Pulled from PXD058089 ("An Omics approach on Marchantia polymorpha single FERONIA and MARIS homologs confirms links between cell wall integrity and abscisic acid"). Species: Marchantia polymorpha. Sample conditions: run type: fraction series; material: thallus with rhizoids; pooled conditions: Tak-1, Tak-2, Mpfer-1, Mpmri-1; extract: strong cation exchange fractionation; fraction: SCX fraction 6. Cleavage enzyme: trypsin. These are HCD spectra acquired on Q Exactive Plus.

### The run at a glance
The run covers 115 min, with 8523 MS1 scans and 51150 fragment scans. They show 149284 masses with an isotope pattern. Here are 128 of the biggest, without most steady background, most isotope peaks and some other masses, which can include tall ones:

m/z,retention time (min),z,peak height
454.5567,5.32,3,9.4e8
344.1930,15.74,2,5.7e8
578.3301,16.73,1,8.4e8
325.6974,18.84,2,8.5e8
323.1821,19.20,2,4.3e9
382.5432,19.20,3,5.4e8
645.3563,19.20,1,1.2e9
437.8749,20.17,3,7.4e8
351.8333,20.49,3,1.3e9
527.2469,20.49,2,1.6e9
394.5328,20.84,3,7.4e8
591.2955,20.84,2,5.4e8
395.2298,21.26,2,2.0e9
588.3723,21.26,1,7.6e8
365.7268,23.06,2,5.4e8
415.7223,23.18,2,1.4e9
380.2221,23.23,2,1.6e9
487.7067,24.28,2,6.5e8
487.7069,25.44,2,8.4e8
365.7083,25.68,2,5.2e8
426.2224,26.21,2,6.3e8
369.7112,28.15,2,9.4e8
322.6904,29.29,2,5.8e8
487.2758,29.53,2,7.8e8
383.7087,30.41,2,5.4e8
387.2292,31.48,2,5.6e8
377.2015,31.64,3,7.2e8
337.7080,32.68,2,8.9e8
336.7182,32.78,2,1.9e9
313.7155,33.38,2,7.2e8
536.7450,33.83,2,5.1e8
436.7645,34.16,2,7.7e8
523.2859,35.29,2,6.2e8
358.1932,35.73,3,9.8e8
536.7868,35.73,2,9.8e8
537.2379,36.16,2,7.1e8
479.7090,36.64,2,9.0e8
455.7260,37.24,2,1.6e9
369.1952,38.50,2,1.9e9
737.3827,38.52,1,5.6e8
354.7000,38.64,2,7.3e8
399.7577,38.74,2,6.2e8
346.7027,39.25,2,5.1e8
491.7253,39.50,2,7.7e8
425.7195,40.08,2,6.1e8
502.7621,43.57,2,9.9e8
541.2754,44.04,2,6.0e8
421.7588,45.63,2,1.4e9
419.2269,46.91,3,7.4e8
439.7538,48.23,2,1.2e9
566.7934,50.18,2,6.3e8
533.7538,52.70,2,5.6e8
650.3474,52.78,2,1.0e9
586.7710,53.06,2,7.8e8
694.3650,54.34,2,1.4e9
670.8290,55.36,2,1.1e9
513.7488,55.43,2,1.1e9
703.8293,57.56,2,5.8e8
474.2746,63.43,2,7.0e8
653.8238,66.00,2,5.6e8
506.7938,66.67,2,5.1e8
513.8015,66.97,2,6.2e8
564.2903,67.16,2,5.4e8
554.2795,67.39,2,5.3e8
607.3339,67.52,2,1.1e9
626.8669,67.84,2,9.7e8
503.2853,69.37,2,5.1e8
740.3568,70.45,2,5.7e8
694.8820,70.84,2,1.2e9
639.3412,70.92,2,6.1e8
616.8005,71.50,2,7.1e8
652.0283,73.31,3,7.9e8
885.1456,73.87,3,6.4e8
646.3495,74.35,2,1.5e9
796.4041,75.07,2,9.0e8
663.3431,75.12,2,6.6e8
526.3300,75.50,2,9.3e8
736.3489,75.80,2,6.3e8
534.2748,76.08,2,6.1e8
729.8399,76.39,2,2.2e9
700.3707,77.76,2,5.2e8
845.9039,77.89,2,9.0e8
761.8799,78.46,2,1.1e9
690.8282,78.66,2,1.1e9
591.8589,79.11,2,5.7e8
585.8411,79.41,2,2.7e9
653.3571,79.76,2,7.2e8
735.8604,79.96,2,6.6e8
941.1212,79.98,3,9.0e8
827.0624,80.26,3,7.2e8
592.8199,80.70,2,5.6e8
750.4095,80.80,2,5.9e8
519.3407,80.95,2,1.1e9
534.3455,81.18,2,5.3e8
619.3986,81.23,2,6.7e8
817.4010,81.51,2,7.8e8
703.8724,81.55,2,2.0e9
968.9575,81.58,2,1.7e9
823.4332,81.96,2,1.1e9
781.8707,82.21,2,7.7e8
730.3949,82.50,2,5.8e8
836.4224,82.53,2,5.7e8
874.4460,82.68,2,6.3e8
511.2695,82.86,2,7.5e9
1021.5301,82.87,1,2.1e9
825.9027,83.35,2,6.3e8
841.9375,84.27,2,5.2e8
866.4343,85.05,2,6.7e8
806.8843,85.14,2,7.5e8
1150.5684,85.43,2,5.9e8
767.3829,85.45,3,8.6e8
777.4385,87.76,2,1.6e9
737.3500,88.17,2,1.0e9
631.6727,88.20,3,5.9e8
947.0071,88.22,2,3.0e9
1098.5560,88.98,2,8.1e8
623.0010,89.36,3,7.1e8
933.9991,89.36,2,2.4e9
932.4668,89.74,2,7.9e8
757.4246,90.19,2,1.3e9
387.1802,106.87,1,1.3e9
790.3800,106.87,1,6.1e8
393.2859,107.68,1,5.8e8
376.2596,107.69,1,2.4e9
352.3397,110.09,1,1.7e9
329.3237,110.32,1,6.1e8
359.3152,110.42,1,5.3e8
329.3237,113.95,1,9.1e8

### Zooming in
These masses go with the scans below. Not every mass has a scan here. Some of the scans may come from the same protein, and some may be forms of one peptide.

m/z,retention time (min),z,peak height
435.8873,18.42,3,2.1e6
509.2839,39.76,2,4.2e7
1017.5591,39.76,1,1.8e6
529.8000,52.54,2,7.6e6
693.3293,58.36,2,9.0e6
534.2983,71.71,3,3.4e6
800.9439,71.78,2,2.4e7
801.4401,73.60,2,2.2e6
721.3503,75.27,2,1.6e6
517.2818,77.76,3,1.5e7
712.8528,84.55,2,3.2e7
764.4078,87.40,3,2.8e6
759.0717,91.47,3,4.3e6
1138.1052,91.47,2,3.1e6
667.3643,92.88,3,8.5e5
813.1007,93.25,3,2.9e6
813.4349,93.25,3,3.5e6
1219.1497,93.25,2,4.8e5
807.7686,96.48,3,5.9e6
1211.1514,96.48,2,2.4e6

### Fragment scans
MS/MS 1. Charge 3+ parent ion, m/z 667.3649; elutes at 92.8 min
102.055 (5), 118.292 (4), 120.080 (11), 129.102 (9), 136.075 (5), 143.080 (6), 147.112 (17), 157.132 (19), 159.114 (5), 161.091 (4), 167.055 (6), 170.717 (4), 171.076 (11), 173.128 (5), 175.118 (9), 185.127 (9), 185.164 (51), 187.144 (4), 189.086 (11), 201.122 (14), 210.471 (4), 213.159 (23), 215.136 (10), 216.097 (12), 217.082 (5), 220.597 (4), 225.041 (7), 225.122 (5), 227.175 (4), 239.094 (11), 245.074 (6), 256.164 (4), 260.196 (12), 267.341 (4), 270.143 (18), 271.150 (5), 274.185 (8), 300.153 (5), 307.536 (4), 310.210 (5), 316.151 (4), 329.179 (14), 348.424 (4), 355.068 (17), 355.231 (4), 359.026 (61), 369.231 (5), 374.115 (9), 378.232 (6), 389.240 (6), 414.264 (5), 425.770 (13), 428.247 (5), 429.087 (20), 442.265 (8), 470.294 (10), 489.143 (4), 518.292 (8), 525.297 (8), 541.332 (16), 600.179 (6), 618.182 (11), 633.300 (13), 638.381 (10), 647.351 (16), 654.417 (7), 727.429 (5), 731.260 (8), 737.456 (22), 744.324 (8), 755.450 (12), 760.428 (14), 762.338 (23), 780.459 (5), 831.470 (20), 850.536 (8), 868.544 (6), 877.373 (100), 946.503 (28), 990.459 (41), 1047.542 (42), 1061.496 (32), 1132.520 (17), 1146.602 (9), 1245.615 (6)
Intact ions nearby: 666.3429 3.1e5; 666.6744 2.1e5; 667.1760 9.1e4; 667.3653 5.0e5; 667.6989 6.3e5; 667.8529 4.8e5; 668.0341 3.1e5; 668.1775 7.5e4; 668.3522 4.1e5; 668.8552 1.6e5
Potential peptides:
1. VISQLLTLAAIDEDEEIK | 0.99
Protein: Endopeptidase Clp (AXG93_1793s1010, A0A176WHW8)
Marked peaks:
ion	m/z
Imm-E	102.055
y1-H2O	129.102
y1	147.112
a2	185.164
b2	213.159
int(LAA)	256.164
y2	260.196
int(AID)	300.153
int(ISQ)	329.179
int(QLL)	355.231
int(EDE)	374.115
y3	389.240
b4	428.247
int(ISQL)	442.265
int(DEDE)	489.143
b5	541.332
y5	633.300
b6	654.417
b7-H2O	737.456
y6	762.338
b8-H2O	850.536
b8	868.544
y7	877.373
y8	990.459
y9	1061.496
y10	1132.520
y11	1245.615

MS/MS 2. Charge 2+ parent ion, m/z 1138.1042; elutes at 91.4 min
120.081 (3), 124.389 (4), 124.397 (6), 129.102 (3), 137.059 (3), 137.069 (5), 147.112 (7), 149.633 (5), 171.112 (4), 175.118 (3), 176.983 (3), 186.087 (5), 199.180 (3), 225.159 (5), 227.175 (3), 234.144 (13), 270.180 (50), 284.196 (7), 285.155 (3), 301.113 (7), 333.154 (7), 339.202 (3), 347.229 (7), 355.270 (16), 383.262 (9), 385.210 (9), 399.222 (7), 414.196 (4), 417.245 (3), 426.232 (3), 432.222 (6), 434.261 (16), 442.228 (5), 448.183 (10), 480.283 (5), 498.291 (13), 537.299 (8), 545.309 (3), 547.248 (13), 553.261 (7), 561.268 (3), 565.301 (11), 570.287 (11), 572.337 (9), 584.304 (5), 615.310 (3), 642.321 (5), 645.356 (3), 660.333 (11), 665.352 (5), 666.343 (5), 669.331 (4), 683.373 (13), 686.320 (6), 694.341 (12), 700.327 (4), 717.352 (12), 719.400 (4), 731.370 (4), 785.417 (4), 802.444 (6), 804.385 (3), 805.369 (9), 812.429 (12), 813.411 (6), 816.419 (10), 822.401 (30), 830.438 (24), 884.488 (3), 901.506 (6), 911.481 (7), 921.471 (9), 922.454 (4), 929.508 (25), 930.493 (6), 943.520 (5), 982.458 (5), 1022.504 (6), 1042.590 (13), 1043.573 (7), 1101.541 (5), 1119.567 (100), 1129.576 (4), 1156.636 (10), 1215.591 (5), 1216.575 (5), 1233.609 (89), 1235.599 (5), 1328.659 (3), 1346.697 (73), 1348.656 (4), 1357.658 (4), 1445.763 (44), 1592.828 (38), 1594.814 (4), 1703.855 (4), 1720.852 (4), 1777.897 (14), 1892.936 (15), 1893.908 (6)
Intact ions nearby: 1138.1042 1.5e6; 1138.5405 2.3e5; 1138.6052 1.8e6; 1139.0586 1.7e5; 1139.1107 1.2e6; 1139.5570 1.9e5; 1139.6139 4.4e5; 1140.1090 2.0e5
Potential peptides:
1. VGLIDGQFVINPTVQEMSLSK | 0.99
Protein: Endopeptidase Clp (AXG93_1793s1010, A0A176WHW8)
Marked peaks:
ion	m/z
Imm-F	120.081
a2	129.102
y1	147.112
int(GL)	171.112
int(GQ)	186.087
int(LI-CO)	199.180
int(LI)	227.175
y2	234.144
b3	270.180
int(GLI)	284.196
int(DGQ)	301.113
int(GQF)	333.154
y3	347.229
a4	355.270
b4	383.262
int(GLID)	399.222
int(IDGQ)	414.196
int(INPT)	426.232
int(GQFV)	432.222
y4	434.261
int(DGQF)	448.183
b5-H2O	480.283
b5	498.291
b6-H2O	537.299
y5	565.301
b7-NH3	666.343
b7	683.373
int(PTVQEM)	686.320
y6	694.341
a8	802.444
y7-H2O	804.385
y7-NH3	805.369
b8-H2O	812.429
b8-NH3	813.411
y7	822.401
b8	830.438
a9	901.506
y8	921.471
b9	929.508
b10	1042.590
y10	1119.567
p-NH3++	1129.576
b11	1156.636
y11-H2O	1215.591
y11-NH3	1216.575
y11	1233.609
y12	1346.697
y13	1445.763
y14	1592.828
y15-NH3	1703.855
y16	1777.897
y17	1892.936

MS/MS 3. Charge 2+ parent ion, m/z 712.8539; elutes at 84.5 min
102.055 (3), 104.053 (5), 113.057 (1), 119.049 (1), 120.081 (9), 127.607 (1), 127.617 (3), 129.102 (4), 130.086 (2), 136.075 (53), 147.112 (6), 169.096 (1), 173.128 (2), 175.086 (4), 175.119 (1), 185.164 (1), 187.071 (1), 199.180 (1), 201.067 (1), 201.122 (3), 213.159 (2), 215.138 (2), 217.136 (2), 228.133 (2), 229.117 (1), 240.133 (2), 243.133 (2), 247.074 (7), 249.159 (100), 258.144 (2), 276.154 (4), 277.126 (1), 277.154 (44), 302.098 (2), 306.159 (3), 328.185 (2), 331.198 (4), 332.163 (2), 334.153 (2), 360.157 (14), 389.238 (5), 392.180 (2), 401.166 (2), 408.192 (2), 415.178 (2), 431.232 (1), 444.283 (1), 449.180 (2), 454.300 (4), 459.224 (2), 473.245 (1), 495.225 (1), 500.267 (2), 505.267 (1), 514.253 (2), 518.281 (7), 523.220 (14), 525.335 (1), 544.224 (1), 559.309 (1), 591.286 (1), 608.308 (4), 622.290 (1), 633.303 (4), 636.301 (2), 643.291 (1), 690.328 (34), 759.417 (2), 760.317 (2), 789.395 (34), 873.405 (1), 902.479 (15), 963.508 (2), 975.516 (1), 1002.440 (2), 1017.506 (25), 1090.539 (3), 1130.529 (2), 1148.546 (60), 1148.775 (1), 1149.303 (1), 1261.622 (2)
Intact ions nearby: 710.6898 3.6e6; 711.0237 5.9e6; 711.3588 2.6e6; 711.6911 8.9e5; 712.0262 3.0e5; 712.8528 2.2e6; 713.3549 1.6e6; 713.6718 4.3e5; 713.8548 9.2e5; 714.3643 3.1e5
Potential peptides:
1. YIMDIVGDELEK | 0.99
Protein: Endopeptidase Clp (AXG93_1793s1010, A0A176WHW8)
Marked peaks:
ion	m/z
Imm-E	102.055
Imm-M	104.053
y1-H2O	129.102
y1-NH3	130.086
Imm-Y	136.075
y1	147.112
int(IV-CO)	185.164
int(DI-CO)	201.122
int(IV)	213.159
int(EL-CO)	215.138
int(DI)	229.117
int(EL)	243.133
int(MD)	247.074
a2	249.159
y2-H2O	258.144
y2	276.154
b2	277.154
int(GDE)	302.098
int(DIV)	328.185
int(IMD)	360.157
y3	389.238
int(VGDE)	401.166
b3	408.192
int(GDEL)	415.178
int(MDIV)	459.224
a4	495.225
y4-H2O	500.267
y4	518.281
b4	523.220
a5	608.308
y5	633.303
b5	636.301
y6	690.328
y7	789.395
y8	902.479
y9	1017.506
y10-H2O	1130.529
y10	1148.546
y11	1261.622

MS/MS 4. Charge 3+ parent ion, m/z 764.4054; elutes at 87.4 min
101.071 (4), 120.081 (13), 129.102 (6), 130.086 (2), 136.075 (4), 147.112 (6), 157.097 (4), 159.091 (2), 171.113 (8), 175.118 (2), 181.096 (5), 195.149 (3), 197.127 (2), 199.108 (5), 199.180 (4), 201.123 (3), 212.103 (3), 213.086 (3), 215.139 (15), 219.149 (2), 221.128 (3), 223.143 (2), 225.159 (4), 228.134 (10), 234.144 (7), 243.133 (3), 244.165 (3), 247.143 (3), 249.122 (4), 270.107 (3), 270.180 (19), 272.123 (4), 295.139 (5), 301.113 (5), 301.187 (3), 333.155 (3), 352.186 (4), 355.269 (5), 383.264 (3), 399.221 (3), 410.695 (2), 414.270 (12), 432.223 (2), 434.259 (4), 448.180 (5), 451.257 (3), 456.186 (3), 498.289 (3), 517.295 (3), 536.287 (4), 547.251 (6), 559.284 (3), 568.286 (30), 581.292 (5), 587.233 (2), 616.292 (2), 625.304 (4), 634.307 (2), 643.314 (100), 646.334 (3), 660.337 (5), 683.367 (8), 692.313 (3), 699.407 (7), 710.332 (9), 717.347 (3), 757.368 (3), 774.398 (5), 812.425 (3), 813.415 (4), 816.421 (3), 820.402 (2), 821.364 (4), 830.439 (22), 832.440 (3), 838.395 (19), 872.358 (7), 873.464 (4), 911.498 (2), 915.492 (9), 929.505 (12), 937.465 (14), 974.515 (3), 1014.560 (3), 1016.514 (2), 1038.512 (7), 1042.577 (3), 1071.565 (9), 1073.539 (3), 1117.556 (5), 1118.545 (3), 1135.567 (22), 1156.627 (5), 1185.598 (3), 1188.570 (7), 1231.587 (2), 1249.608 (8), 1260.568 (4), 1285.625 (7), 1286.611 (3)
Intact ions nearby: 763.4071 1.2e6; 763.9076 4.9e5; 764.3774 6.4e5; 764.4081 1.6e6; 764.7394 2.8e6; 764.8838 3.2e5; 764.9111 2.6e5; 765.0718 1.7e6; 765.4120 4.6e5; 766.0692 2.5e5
Compared with scan 2, the neutral mass is about 16.00 Da heavier. Shared peaks include that scan's b5, b7, b8, b9, b11, y1, y2 and y4. Shifted by that mass: that scan's y5 to 581.292, y6 to 710.332, y7 to 838.395, y8 to 937.465, y10 to 1135.567.
Potential peptides:
1. VGLIDGQFVINPTVQEM[+15.9949]SLSK | 0.99
Protein: Endopeptidase Clp (AXG93_1793s1010, A0A176WHW8)
Marked peaks:
ion	m/z
Imm-Q	101.071
Imm-F	120.081
a2	129.102
y1-NH3	130.086
y1	147.112
b2	157.097
int(GL)	171.113
int(PT-H2O)	181.096
int(PT)	199.108
int(TV)	201.123
int(NP)	212.103
int(FV-CO)	219.149
int(IN)	228.134
y2	234.144
int(FV)	247.143
b3	270.180
int(DGQ)	301.113
int(GQF)	333.155
a4	355.269
b4	383.264
int(GLID)	399.221
y7-H2O++	410.695
int(GQFV)	432.223
y4	434.259
int(DGQF)	448.180
b5	498.289
y5-CH4SO	517.295
y10-CH4SO++	536.287
y10-H2O++	559.284
y10++	568.286
y5	581.292
y11++	625.304
y6-CH4SO	646.334
b7	683.367
y6	710.332
y7-CH4SO	774.398
b8-H2O	812.425
b8-NH3	813.415
y7-NH3	821.364
b8	830.439
y7	838.395
y8-CH4SO	873.464
b9-H2O	911.498
b9	929.505
y8	937.465
y9-CH4SO	974.515
y9	1038.512
y10-CH4SO	1071.565
y10-H2O	1117.556
y10-NH3	1118.545
y10	1135.567
b11	1156.627
y11-H2O	1231.587
y11	1249.608

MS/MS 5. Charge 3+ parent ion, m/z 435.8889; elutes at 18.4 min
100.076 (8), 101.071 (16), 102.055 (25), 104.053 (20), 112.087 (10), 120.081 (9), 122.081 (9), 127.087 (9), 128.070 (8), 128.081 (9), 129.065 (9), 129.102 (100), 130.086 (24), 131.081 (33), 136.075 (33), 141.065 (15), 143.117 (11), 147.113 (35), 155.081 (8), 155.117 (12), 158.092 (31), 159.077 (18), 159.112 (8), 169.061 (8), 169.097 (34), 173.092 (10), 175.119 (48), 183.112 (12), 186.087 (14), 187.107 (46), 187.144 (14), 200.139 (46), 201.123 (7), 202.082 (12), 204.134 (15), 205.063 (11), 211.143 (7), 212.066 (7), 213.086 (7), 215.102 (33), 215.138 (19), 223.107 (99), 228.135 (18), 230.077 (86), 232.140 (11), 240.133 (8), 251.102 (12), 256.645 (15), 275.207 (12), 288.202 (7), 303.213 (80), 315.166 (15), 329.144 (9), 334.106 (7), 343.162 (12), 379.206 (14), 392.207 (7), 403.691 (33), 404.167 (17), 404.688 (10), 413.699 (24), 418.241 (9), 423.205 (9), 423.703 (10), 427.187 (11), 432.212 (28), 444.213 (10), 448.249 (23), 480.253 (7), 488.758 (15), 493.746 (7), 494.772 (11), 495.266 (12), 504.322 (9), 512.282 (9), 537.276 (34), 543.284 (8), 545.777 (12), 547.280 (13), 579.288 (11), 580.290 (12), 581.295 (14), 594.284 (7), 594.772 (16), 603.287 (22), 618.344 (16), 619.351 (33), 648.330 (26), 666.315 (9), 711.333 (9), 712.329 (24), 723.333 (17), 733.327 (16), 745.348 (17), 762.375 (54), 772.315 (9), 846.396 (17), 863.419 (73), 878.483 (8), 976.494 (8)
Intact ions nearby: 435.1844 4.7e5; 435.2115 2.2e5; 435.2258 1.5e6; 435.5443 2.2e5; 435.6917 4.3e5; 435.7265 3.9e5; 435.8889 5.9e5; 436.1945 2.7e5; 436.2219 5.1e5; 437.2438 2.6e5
Potential peptides:
1. VDNLTNTEDKR selected as M+1 | 0.99
Protein: Endopeptidase Clp (AXG93_1793s1010, A0A176WHW8)
Marked peaks:
ion	m/z
Imm-E	102.055
Imm-R-NH3	112.087
y1-NH3	158.092
y1	175.119
a2	187.107
b2	215.102
y2	303.213
b3	329.144
int(DNL)	343.162
y3	418.241
y7-H2O++	423.205
y7-NH3++	423.703
y7++	432.212
y8++	488.758
b5	543.284
y9++	545.777
y4	547.280
y10-H2O++	594.284
y10-NH3++	594.772
y10++	603.287
y5	648.330
y6-NH3	745.348
y6	762.375
y7-NH3	846.396
y7	863.419
y8	976.494

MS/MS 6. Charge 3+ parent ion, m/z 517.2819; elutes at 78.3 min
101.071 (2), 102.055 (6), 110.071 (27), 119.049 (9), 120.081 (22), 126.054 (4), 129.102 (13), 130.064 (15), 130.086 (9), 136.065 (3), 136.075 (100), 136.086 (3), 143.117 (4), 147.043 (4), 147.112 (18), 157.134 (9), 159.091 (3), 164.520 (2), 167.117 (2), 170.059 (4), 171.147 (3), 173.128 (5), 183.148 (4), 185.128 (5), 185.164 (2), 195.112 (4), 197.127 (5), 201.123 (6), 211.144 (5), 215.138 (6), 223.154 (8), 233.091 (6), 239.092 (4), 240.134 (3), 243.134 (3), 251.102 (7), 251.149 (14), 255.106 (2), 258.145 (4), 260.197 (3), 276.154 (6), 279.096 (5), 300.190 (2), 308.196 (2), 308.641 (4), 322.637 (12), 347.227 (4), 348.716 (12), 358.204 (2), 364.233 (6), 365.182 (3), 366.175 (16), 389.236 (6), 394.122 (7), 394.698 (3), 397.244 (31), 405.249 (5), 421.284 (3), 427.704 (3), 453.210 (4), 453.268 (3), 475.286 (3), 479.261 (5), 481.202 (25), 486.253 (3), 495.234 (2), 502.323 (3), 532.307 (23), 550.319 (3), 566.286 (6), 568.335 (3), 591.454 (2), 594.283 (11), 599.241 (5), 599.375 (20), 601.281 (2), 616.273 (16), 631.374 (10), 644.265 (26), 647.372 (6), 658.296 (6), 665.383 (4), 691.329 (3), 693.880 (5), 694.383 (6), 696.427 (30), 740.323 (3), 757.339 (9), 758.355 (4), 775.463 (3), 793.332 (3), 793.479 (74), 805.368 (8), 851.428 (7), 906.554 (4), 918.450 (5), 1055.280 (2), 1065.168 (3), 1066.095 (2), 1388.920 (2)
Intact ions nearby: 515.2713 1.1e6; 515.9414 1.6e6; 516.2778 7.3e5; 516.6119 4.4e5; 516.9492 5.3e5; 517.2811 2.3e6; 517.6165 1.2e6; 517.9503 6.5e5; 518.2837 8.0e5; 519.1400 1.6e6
Potential peptides:
1. YDDIHIPPPILEK | 0.99
Protein: Endopeptidase Clp (AXG93_1793s1010, A0A176WHW8)
Marked peaks:
ion	m/z
Imm-E	102.055
Imm-H	110.071
y1-H2O	129.102
y1-NH3	130.086
Imm-Y	136.075
y1	147.112
int(PP-CO)	167.117
int(IP-CO)	183.148
int(PP)	195.112
int(IP)	211.144
int(LE-CO)	215.138
int(IH-CO)	223.154
int(LE)	243.134
a2	251.102
int(IH)	251.149
y2-H2O	258.145
y2	276.154
b2	279.096
y5++	300.190
int(IPP)	308.196
b5++	322.637
y6++	348.716
int(IHI)	364.233
int(DIH)	366.175
y3	389.236
b3	394.122
y7++	397.244
int(IPPP)	405.249
b7++	427.704
int(PILE)	453.268
int(DIHI)	479.261
int(DDIH)	481.202
y4	502.323
int(PPILE)	550.319
y5	599.375
a5	616.273
b5	644.265
int(PPPILE)	647.372
y12++	693.880
y12++ M+1	694.383
y6	696.427
y7-H2O	775.463
y7	793.479
y8	906.554
Probably co-isolated: KEDIDGFLVGGASLK, 3+, precursor 516.95. Ions: y2 260.197, y3 347.227, y5 475.286, b4 486.253, y6 532.307, b5 601.281, y7 631.374, b7 805.368, b8 918.450

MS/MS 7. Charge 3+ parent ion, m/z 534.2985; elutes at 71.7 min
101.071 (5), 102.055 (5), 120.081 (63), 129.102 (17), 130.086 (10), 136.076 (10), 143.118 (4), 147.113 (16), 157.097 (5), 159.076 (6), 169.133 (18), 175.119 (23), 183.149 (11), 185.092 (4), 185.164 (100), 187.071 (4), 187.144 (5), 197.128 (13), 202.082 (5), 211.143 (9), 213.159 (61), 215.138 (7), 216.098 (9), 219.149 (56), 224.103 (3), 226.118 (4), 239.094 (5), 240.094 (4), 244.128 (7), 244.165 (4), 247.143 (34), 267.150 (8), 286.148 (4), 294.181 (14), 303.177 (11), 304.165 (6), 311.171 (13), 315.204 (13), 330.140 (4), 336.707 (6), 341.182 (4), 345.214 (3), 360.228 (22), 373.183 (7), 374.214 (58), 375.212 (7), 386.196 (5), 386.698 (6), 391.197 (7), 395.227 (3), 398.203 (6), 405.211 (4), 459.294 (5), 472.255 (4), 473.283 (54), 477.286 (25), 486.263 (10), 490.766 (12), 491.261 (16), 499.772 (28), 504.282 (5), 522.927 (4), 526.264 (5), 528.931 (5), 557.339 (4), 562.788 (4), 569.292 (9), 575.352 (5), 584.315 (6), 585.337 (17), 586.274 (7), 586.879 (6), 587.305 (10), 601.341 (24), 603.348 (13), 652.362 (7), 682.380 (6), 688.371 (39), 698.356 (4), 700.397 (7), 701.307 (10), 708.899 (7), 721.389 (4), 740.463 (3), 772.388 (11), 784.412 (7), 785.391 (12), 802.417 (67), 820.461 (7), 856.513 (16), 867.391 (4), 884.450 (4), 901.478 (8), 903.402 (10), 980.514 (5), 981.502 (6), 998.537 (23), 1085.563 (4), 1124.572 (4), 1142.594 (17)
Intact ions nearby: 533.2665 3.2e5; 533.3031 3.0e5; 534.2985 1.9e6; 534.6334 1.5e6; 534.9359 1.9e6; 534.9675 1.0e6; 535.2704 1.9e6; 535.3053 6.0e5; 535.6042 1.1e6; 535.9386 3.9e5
Potential peptides:
1. IVFVGSPVNSQVAQR | 0.99
Protein: Endopeptidase Clp (AXG93_1793s1010, A0A176WHW8)
Marked peaks:
ion	m/z
Imm-Q	101.071
Imm-F	120.081
int(VG-CO)	129.102
int(VG)	157.097
int(PV-CO)	169.133
y1	175.119
int(SP)	185.092
a2	185.164
int(PV)	197.128
int(NS)	202.082
b2	213.159
int(SQ)	216.098
int(VF-CO)	219.149
int(VGS-H2O)	226.118
int(VGS)	244.128
int(VF)	247.143
y2-NH3	286.148
y2	303.177
int(FVG)	304.165
int(PVN)	311.171
int(NSQ)	330.140
int(VGSP)	341.182
b3	360.228
y3	374.214
int(FVGS)	391.197
int(SPVN)	398.203
b4	459.294
y4	473.283
y9-H2O++	490.766
y9-NH3++	491.261
y9++	499.772
int(PVNSQ)	526.264
y11-H2O++	562.788
a6	575.352
y5-NH3	584.315
b6-H2O	585.337
y5	601.341
b6	603.348
y6	688.371
b7	700.397
y7-H2O	784.412
y7-NH3	785.391
y7	802.417
y8-NH3	884.450
y8	901.478
y9-NH3	981.502
y9	998.537
y10	1085.563
y11-H2O	1124.572
y11	1142.594

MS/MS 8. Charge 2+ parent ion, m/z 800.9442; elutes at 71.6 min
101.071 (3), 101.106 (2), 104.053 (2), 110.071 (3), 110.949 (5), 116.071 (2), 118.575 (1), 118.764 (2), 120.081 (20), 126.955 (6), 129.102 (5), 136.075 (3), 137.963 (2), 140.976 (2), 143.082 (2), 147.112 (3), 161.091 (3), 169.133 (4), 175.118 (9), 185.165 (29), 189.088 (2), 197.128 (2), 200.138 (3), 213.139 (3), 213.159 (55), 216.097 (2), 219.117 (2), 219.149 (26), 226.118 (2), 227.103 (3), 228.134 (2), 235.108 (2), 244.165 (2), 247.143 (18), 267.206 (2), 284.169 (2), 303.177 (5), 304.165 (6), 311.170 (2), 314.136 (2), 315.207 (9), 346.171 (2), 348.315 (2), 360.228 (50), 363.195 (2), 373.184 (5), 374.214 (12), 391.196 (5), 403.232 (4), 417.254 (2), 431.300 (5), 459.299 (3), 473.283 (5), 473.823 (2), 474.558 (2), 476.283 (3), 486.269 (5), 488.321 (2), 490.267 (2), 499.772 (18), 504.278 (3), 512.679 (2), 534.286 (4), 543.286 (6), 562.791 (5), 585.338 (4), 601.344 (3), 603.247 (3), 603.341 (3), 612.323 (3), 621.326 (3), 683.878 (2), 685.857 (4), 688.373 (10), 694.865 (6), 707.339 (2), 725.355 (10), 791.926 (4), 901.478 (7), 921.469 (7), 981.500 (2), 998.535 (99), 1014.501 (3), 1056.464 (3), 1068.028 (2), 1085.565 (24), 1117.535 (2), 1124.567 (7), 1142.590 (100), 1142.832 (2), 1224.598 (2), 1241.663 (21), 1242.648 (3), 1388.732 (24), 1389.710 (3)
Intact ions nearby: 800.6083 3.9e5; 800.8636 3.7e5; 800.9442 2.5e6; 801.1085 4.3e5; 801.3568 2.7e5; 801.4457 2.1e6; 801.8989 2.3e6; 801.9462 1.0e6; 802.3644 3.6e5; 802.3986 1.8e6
The same neutral mass as scan 7, at another charge and at about the same time. The peaks in common include scan 7's y4, y5, y6, y8, y9, y9++, y10 and y11.
Potential peptides:
1. IVFVGSPVNSQVAQR | 0.99
Protein: Endopeptidase Clp (AXG93_1793s1010, A0A176WHW8)
Marked peaks:
ion	m/z
Imm-Q	101.071
Imm-F	120.081
int(PV-CO)	169.133
y1	175.118
a2	185.165
int(PV)	197.128
int(QV-CO)	200.138
b2	213.159
int(SQ)	216.097
int(VF-CO)	219.149
int(QV)	228.134
int(VF)	247.143
y2	303.177
int(FVG)	304.165
int(PVN)	311.170
b3	360.228
y3	374.214
int(FVGS)	391.196
int(VFVG)	403.232
a4	431.300
b4	459.299
y4	473.283
y9++	499.772
y10-H2O++	534.286
y10++	543.286
y11-H2O++	562.791
b6-H2O	585.338
y5	601.344
b6	603.341
y12-H2O++	612.323
y12++	621.326
y13-H2O++	685.857
y6	688.373
y13++	694.865
y8	901.478
y9-NH3	981.500
y9	998.535
y10	1085.565
y11-H2O	1124.567
y11	1142.590
y12	1241.663
y13	1388.732

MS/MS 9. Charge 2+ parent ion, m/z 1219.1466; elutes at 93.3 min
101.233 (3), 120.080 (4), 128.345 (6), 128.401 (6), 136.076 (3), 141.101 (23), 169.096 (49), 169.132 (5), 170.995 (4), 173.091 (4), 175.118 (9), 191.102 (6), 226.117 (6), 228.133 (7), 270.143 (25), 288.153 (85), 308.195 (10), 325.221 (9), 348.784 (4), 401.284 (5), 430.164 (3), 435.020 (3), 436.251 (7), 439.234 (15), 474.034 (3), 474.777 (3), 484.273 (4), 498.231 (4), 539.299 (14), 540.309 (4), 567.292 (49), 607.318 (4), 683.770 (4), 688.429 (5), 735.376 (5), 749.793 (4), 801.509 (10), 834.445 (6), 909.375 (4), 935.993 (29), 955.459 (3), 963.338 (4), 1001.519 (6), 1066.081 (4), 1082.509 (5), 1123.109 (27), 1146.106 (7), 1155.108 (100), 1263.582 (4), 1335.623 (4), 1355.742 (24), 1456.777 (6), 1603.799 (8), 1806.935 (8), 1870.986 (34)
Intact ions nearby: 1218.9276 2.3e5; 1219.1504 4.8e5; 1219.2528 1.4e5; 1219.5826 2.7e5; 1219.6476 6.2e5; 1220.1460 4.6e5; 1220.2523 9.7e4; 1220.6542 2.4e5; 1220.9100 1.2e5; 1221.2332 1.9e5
Potential peptides:
1. GAPPLMPAVM[+15.9949]TPSGPTDLSTVLLR | 0.99
Protein: Endopeptidase Clp (AXG93_1793s1010, A0A176WHW8)
Marked peaks:
ion	m/z
int(AP-CO)	141.101
int(AP)	169.096
y1	175.118
b3	226.117
int(STV-H2O)	270.143
int(STV)	288.153
int(PPL)	308.195
y3	401.284
b5	436.251
int(PPLM)	439.234
a6	539.299
b6	567.292
int(PPLMPA)	607.318
y6	688.429
b8	735.376
y7	801.509
b9	834.445
y18++	935.993
y19++	1001.519
y22-CH4SO++	1123.109
y22-H2O++	1146.106
y22++	1155.108
y13	1355.742
y14	1456.777
y18	1870.986

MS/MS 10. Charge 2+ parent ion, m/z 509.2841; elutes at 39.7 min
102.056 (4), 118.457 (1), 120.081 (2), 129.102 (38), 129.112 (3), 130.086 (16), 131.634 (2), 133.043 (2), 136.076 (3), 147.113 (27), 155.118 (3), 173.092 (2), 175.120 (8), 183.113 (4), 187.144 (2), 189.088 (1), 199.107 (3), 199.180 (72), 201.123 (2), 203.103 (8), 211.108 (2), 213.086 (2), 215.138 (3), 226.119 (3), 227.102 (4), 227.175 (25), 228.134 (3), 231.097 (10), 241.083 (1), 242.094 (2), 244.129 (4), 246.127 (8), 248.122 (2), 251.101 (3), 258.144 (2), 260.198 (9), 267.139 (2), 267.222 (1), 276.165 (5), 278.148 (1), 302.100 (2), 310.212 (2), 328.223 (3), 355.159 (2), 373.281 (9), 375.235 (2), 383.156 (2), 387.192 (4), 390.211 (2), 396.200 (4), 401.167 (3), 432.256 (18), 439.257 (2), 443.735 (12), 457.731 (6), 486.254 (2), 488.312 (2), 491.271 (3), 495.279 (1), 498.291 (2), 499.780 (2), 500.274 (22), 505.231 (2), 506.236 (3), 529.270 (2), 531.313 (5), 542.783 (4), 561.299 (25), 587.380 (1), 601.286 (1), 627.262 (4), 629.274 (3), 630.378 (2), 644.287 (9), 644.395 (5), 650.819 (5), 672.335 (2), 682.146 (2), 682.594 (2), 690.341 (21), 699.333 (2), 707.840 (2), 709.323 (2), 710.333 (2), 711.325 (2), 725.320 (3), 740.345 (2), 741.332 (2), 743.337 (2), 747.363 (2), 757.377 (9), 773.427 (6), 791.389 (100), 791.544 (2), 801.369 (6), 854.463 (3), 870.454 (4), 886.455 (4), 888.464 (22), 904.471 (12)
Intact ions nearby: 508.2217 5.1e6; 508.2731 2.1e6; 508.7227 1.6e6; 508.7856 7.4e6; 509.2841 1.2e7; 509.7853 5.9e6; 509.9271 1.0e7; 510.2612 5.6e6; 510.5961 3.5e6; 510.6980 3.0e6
Potential peptides:
1. LLTEEGVTR | 0.99
Protein: Endopeptidase Clp (AXG93_1793s1010, A0A176WHW8)
Marked peaks:
ion	m/z
Imm-E	102.056
Imm-R	129.112
y1	175.120
int(VT-H2O)	183.113
int(LT-CO)	187.144
a2	199.180
int(VT)	201.123
int(TE-CO)	203.103
int(TE-H2O)	213.086
int(LT)	215.138
b2	227.175
int(TE)	231.097
int(GVT)	258.144
y2	276.165
b3-H2O	310.212
b3	328.223
y3	375.235
y7-H2O++	387.192
y7++	396.200
y4	432.256
b4-H2O	439.257
y8-H2O++	443.735
p-H2O++	500.274
y5	561.299
y6-H2O	672.335
y6	690.341
y7	791.389
y8-H2O	886.455
y8	904.471
Probably co-isolated: KDEGVDLLK, 2+, precursor 508.79. Ions: y1 147.113, b2 244.129, y2 260.198, y3 373.281, b6 644.287, y6 644.395, b7 757.377, b8 870.454, y8 888.464

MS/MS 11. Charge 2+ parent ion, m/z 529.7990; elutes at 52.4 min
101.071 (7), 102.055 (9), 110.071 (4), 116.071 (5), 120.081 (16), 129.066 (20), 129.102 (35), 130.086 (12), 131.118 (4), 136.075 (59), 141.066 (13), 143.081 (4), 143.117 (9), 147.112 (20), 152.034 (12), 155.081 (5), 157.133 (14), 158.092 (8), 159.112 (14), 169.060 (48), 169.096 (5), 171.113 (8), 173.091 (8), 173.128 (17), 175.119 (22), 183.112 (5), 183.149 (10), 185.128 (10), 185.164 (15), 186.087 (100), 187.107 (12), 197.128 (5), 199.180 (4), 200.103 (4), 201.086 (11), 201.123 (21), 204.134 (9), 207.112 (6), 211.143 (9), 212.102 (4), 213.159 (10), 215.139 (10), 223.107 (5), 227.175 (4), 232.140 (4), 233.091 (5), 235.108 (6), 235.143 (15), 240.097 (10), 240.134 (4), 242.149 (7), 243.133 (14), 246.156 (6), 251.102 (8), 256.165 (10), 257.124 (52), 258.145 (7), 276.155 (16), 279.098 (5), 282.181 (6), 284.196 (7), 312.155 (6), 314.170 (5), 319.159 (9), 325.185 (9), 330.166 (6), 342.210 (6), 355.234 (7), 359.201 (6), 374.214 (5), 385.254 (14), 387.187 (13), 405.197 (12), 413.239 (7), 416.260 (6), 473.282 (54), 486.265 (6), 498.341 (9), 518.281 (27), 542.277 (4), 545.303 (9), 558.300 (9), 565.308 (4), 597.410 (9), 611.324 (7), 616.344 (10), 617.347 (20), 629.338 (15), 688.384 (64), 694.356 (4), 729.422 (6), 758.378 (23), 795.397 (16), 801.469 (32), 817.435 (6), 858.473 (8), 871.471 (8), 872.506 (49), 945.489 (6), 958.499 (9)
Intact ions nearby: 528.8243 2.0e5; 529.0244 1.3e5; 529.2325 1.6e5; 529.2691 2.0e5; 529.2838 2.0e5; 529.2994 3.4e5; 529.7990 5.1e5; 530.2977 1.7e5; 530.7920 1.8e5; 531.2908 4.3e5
Potential peptides:
1. GQAIAVLEEK selected as M+1 | 0.99
Protein: Endopeptidase Clp (AXG93_1793s1010, A0A176WHW8)
Marked peaks:
ion	m/z
Imm-Q	101.071
Imm-E	102.055
y1-H2O	129.102
y1-NH3	130.086
y1	147.112
a2	158.092
b2-NH3	169.060
b2	186.087
b3-NH3	240.097
int(AIA)	256.165
b3	257.124
y2-H2O	258.145
y2	276.155
int(IAV)	284.196
int(AIAV)	355.234
y3-H2O	387.187
y3	405.197
int(AVLE)	413.239
y4	518.281
y5	617.347
y6	688.384
y7	801.469
y8	872.506

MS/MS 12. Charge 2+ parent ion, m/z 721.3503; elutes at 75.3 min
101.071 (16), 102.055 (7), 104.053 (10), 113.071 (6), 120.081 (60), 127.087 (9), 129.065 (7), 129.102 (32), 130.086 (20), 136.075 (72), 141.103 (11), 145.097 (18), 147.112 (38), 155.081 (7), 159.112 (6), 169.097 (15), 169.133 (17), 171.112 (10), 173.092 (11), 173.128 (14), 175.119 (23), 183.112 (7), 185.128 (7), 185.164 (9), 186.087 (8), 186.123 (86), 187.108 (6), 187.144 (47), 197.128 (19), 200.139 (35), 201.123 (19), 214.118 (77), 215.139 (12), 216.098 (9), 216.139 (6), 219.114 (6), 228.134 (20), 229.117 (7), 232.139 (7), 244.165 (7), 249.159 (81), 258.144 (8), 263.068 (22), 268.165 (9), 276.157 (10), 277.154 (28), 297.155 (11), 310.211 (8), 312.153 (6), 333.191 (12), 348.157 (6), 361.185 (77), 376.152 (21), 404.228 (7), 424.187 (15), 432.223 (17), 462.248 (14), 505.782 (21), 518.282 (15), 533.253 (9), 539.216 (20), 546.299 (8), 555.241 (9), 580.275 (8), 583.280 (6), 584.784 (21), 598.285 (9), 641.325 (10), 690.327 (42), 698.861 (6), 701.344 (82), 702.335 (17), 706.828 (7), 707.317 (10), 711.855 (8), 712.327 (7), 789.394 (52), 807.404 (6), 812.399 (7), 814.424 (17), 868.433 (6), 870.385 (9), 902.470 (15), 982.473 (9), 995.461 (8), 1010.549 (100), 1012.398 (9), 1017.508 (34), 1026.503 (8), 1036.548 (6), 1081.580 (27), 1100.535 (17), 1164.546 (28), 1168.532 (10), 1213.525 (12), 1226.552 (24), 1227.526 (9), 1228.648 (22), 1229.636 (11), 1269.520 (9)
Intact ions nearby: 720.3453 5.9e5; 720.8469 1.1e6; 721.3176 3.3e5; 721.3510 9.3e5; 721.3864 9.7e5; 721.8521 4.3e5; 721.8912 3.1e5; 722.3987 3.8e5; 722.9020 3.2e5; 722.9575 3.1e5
Potential peptides:
1. YIM[+15.9949]DIVGDELEK selected as M+1 | 0.99
Protein: Endopeptidase Clp (AXG93_1793s1010, A0A176WHW8)
Marked peaks:
ion	m/z
Imm-E	102.055
Imm-M	104.053
y1-H2O	129.102
y1-NH3	130.086
Imm-Y	136.075
y1	147.112
a2	249.159
y2-H2O	258.144
y2	276.157
b2	277.154
int(IM[+15.9949]D)	376.152
b3	424.187
y4	518.282
b4	539.216
y6	690.327
p-NH3++	712.327
y7	789.394
y8	902.470
y9	1017.508
y10	1164.546

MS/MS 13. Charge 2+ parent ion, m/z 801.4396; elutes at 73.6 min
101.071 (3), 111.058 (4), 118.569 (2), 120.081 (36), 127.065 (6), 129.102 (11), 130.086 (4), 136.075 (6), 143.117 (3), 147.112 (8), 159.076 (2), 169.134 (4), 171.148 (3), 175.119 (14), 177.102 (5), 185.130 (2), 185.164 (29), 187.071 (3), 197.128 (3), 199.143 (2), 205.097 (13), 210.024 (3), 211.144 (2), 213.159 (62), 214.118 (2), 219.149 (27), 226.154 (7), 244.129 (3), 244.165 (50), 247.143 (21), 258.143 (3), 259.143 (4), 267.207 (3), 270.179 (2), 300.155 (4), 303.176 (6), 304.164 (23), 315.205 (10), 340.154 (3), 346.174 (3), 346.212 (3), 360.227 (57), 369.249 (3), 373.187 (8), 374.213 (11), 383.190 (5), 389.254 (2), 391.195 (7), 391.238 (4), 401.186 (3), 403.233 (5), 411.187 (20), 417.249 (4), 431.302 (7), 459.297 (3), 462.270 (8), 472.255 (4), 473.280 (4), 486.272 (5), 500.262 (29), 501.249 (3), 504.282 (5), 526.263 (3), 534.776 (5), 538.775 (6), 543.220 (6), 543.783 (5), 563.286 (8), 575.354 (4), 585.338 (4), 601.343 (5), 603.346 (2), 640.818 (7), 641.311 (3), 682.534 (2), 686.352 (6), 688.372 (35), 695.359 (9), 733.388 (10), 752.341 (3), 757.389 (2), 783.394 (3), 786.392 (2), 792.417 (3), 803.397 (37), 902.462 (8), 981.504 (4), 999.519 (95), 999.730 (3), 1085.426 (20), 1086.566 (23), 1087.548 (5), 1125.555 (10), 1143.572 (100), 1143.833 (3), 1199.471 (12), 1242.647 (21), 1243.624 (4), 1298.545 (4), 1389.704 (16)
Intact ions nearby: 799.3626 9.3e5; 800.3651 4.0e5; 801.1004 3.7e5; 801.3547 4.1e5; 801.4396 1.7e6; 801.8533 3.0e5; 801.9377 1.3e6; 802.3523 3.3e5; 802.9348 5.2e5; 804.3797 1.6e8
Relative to scan 8, this peptide measures about 0.99 Da heavier. Shared peaks include scan 8's b4, b6, y1, y2, y3, y4, y5 and y6. Moved by the same mass, divided by the ion's charge: that scan's y8 to 902.462, y9 to 999.519, y9++ to 500.262, y10 to 1086.566, y10++ to 543.783.
Potential peptides:
1. IVFVGSPVN[+0.9840]SQVAQR | 0.99
Protein: Endopeptidase Clp (AXG93_1793s1010, A0A176WHW8)
Marked peaks:
ion	m/z
Imm-Q	101.071
Imm-F	120.081
int(PV-CO)	169.134
y1	175.119
a2	185.164
int(PV)	197.128
b2	213.159
int(VF-CO)	219.149
int(VGS)	244.129
int(VF)	247.143
y2	303.176
int(FVG)	304.164
int(VFV)	346.212
b3	360.227
y3	374.213
int(FVGS)	391.195
int(VFVG)	403.233
a4	431.302
b4	459.297
y4	473.280
y9++	500.262
y10-H2O++	534.776
y10++	543.783
y11-H2O++	563.286
a6	575.354
b6-H2O	585.338
y5	601.343
b6	603.346
y13-H2O++	686.352
y6	688.372
y13++	695.359
p-H2O++	792.417
y7	803.397
y8	902.462
y9-H2O	981.504
y9	999.519
y10	1086.566
y11-H2O	1125.555
y11	1143.572
y12	1242.647
y13	1389.704

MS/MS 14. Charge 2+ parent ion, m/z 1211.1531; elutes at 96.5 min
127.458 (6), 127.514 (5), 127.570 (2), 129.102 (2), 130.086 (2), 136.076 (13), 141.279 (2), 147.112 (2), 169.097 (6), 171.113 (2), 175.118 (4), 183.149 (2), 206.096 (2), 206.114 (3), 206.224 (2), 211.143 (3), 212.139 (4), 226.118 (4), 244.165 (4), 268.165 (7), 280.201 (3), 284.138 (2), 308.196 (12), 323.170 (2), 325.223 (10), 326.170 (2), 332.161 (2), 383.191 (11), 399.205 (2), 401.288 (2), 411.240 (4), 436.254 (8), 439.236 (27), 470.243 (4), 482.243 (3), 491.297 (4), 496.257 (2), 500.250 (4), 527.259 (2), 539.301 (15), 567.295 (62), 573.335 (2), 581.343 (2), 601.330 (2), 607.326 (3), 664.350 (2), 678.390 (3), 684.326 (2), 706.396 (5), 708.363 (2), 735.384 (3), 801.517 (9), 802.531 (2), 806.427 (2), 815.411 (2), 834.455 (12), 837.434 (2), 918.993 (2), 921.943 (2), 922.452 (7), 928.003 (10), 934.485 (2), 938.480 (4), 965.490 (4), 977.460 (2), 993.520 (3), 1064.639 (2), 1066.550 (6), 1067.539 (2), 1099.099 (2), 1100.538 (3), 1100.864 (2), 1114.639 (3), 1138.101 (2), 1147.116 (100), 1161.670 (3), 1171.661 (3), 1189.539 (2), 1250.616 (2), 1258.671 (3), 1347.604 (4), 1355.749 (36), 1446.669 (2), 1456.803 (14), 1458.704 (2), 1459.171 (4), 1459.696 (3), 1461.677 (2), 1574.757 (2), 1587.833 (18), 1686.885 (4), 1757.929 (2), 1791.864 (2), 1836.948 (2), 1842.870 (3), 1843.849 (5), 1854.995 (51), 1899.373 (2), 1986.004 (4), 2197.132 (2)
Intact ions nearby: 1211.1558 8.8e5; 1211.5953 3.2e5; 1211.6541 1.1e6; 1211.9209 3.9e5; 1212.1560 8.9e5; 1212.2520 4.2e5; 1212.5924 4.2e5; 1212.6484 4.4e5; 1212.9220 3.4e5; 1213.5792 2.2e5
Against scan 9, this peptide measures about 15.99 Da lighter. Shared peaks include that scan's b6, b8, b9, y1, y3, y7, y13 and y14. Shifted by that mass, divided by the ion's charge: scan 9's y18 to 1854.995, y18++ to 928.003, y19++ to 993.520, y22++ to 1147.116.
Potential peptides:
1. GAPPLMPAVMTPSGPTDLSTVLLR | 0.99
Protein: Endopeptidase Clp (AXG93_1793s1010, A0A176WHW8)
Marked peaks:
ion	m/z
int(AP)	169.097
int(AV)	171.113
y1	175.118
int(PL-CO)	183.149
int(PL)	211.143
b3	226.118
int(PAV)	268.165
int(PPL)	308.196
b4	323.170
int(VMT)	332.161
int(MPAV)	399.205
y3	401.288
b5	436.254
int(PPLM)	439.236
int(PAVMT)	500.250
a6	539.301
b6	567.295
int(PPLMPA)	607.326
b7	664.350
y13++	678.390
b8	735.384
y7	801.517
b9	834.455
y18-H2O++	918.993
y18++	928.003
b10	965.490
y19++	993.520
b11	1066.550
y10	1114.639
y22-H2O++	1138.101
y22++	1147.116
y11	1171.661
b13	1250.616
y13	1355.749
y14	1456.803
y15	1587.833
y16	1686.885
y17	1757.929
y18	1854.995
y19	1986.004

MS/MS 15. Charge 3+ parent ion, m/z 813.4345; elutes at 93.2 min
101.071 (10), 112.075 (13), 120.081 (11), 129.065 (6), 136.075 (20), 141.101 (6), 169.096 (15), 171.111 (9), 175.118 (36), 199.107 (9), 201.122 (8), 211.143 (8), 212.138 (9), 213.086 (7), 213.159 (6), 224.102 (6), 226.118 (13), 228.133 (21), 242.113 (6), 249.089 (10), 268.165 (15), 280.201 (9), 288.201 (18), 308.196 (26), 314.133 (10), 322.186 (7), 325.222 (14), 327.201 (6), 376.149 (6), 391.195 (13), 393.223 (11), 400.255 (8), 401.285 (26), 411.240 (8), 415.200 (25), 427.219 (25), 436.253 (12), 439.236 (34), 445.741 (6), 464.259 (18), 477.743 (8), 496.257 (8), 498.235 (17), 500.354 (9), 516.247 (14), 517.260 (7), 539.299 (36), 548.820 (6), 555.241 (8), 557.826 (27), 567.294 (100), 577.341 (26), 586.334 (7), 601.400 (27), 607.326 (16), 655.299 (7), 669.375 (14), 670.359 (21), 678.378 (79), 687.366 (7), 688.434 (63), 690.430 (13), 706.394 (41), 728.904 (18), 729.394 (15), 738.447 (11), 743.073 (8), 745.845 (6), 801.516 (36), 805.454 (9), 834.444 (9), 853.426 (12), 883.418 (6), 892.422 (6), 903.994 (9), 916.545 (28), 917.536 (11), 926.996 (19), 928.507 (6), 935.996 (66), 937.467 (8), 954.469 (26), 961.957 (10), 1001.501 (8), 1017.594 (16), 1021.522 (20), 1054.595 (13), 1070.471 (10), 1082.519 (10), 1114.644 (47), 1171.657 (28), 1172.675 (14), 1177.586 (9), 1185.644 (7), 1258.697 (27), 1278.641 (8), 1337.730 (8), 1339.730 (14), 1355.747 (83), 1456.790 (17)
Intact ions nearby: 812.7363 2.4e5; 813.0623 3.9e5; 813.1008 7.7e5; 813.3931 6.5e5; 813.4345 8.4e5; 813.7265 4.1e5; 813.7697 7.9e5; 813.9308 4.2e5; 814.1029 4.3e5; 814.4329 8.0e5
Potential peptides:
1. GAPPLMPAVM[+15.9949]TPSGPTDLSTVLLR selected as M+1 | 0.98
Protein: Endopeptidase Clp (AXG93_1793s1010, A0A176WHW8)
Marked peaks:
ion	m/z
a2	101.071
b2	129.065
int(AP-CO)	141.101
int(AP)	169.096
int(AV)	171.111
y1	175.118
int(TP)	199.107
int(LS)	201.122
int(PL)	211.143
int(VL)	213.159
int(PSG-H2O)	224.102
b3	226.118
int(PSG)	242.113
int(M[+15.9949]T)	249.089
int(PAV)	268.165
y2	288.201
int(PPL)	308.196
int(PTD)	314.133
y3	401.285
int(PAVM[+15.9949])	415.200
int(PTDL)	427.219
b5	436.253
int(PPLM)	439.236
y4	500.354
int(PAVM[+15.9949]T)	516.247
a6	539.299
y10-H2O++	548.820
int(PSGPTD)	555.241
y10++	557.826
b6	567.294
y11++	586.334
y5	601.400
int(PPLMPA)	607.326
y13-H2O++	669.375
y13++	678.378
y6	688.434
y14++	728.904
y7	801.516
b9	834.444
y18-CH4SO++	903.994
y8	916.545
y18-H2O++	926.996
y18++	935.996
y9	1017.594
y10	1114.644
y11	1171.657
y12	1258.697
y13-H2O	1337.730
y13	1355.747
y14	1456.790

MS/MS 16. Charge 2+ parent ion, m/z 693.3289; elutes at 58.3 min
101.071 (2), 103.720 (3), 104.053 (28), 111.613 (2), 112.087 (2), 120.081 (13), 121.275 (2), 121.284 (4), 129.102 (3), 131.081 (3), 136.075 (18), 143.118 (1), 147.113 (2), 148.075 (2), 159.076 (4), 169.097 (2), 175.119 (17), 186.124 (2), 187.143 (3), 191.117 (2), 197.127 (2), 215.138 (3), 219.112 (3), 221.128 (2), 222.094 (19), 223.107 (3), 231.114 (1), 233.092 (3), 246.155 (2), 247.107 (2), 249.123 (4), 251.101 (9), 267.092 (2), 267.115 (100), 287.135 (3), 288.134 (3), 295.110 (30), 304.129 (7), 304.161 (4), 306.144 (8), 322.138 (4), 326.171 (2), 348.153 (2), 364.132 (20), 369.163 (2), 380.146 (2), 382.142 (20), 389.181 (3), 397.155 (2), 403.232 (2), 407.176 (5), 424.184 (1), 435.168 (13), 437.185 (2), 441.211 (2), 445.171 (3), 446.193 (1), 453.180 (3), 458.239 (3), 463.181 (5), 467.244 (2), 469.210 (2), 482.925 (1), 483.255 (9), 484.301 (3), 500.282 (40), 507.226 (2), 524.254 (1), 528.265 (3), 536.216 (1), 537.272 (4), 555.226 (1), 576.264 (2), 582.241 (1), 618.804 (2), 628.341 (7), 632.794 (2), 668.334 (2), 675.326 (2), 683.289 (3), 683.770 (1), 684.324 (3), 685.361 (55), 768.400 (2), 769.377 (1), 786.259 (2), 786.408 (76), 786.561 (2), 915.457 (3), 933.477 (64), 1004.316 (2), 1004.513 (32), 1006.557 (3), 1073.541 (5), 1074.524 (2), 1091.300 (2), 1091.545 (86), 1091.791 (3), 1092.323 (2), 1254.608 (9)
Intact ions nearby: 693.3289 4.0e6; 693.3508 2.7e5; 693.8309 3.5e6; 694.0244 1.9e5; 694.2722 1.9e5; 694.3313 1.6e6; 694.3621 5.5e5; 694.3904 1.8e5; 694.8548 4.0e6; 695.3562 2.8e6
Potential peptides:
1. MYSAFTGQPVER | 0.99
Protein: Endopeptidase Clp (AXG93_1793s1010, A0A176WHW8)
Marked peaks:
ion	m/z
Imm-Q	101.071
Imm-M	104.053
Imm-R-NH3	112.087
Imm-F	120.081
int(SA-CO)	131.081
Imm-Y	136.075
int(SA)	159.076
y1	175.119
int(AF-CO)	191.117
int(PV)	197.127
int(AF)	219.112
int(FT-CO)	221.128
int(YS-CO)	223.107
int(FT-H2O)	231.114
int(YS-H2O)	233.092
int(FT)	249.123
int(YS)	251.101
a2	267.115
y2-NH3	287.135
int(SAF-H2O)	288.134
b2	295.110
int(YSA-H2O)	304.129
y2	304.161
int(SAF)	306.144
int(YSA)	322.138
int(PVE)	326.171
b3-H2O	364.132
b3	382.142
y3	403.232
b4-H2O	435.168
b4	453.180
y8-H2O++	458.239
y8++	467.244
int(YSAF)	469.210
y4-NH3	483.255
y4	500.282
y10-H2O++	537.272
b5-H2O	582.241
y11-H2O++	618.804
y5	628.341
y6-NH3	668.334
b6-H2O	683.289
p-H2O++	684.324
y6	685.361
y7-H2O	768.400
y7-NH3	769.377
y7	786.408
y8	933.477
y9	1004.513
y10-H2O	1073.541
y10-NH3	1074.524
y10	1091.545
y11	1254.608

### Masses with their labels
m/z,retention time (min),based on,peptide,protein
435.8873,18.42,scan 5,VDNLTNTEDKR selected as M+1,Endopeptidase Clp (A0A176WHW8)
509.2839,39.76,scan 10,LLTEEGVTR,Endopeptidase Clp (A0A176WHW8)
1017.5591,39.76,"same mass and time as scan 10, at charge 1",LLTEEGVTR,Endopeptidase Clp (A0A176WHW8)
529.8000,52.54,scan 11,GQAIAVLEEK selected as M+1,Endopeptidase Clp (A0A176WHW8)
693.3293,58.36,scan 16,MYSAFTGQPVER,Endopeptidase Clp (A0A176WHW8)
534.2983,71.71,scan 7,IVFVGSPVNSQVAQR,Endopeptidase Clp (A0A176WHW8)
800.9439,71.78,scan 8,IVFVGSPVNSQVAQR,Endopeptidase Clp (A0A176WHW8)
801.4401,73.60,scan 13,IVFVGSPVN[+0.9840]SQVAQR,Endopeptidase Clp (A0A176WHW8)
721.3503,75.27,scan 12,YIM[+15.9949]DIVGDELEK selected as M+1,Endopeptidase Clp (A0A176WHW8)
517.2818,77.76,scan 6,YDDIHIPPPILEK,Endopeptidase Clp (A0A176WHW8)
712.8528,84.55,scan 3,YIMDIVGDELEK,Endopeptidase Clp (A0A176WHW8)
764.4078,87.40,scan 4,VGLIDGQFVINPTVQEM[+15.9949]SLSK,Endopeptidase Clp (A0A176WHW8)
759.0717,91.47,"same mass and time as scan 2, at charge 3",VGLIDGQFVINPTVQEMSLSK,Endopeptidase Clp (A0A176WHW8)
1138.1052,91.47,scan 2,VGLIDGQFVINPTVQEMSLSK,Endopeptidase Clp (A0A176WHW8)
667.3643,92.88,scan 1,VISQLLTLAAIDEDEEIK,Endopeptidase Clp (A0A176WHW8)
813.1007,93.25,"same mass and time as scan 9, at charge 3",GAPPLMPAVM[+15.9949]TPSGPTDLSTVLLR,Endopeptidase Clp (A0A176WHW8)
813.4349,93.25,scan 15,GAPPLMPAVM[+15.9949]TPSGPTDLSTVLLR selected as M+1,Endopeptidase Clp (A0A176WHW8)
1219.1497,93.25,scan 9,GAPPLMPAVM[+15.9949]TPSGPTDLSTVLLR,Endopeptidase Clp (A0A176WHW8)
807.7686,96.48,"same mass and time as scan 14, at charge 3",GAPPLMPAVMTPSGPTDLSTVLLR,Endopeptidase Clp (A0A176WHW8)
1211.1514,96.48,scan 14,GAPPLMPAVMTPSGPTDLSTVLLR,Endopeptidase Clp (A0A176WHW8)

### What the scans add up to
- Scans 1, 2, 3, 4, 5, 6, 7, 8, 9, 10, 11, 12, 13, 14, 15 and 16: 10 peptides of Endopeptidase Clp (AXG93_1793s1010, A0A176WHW8). These scans cover residues 107-130, 133-165, 257-268, 669-689, 747-771, 782-791, 795-803 and 932-942 of its 1311 residues.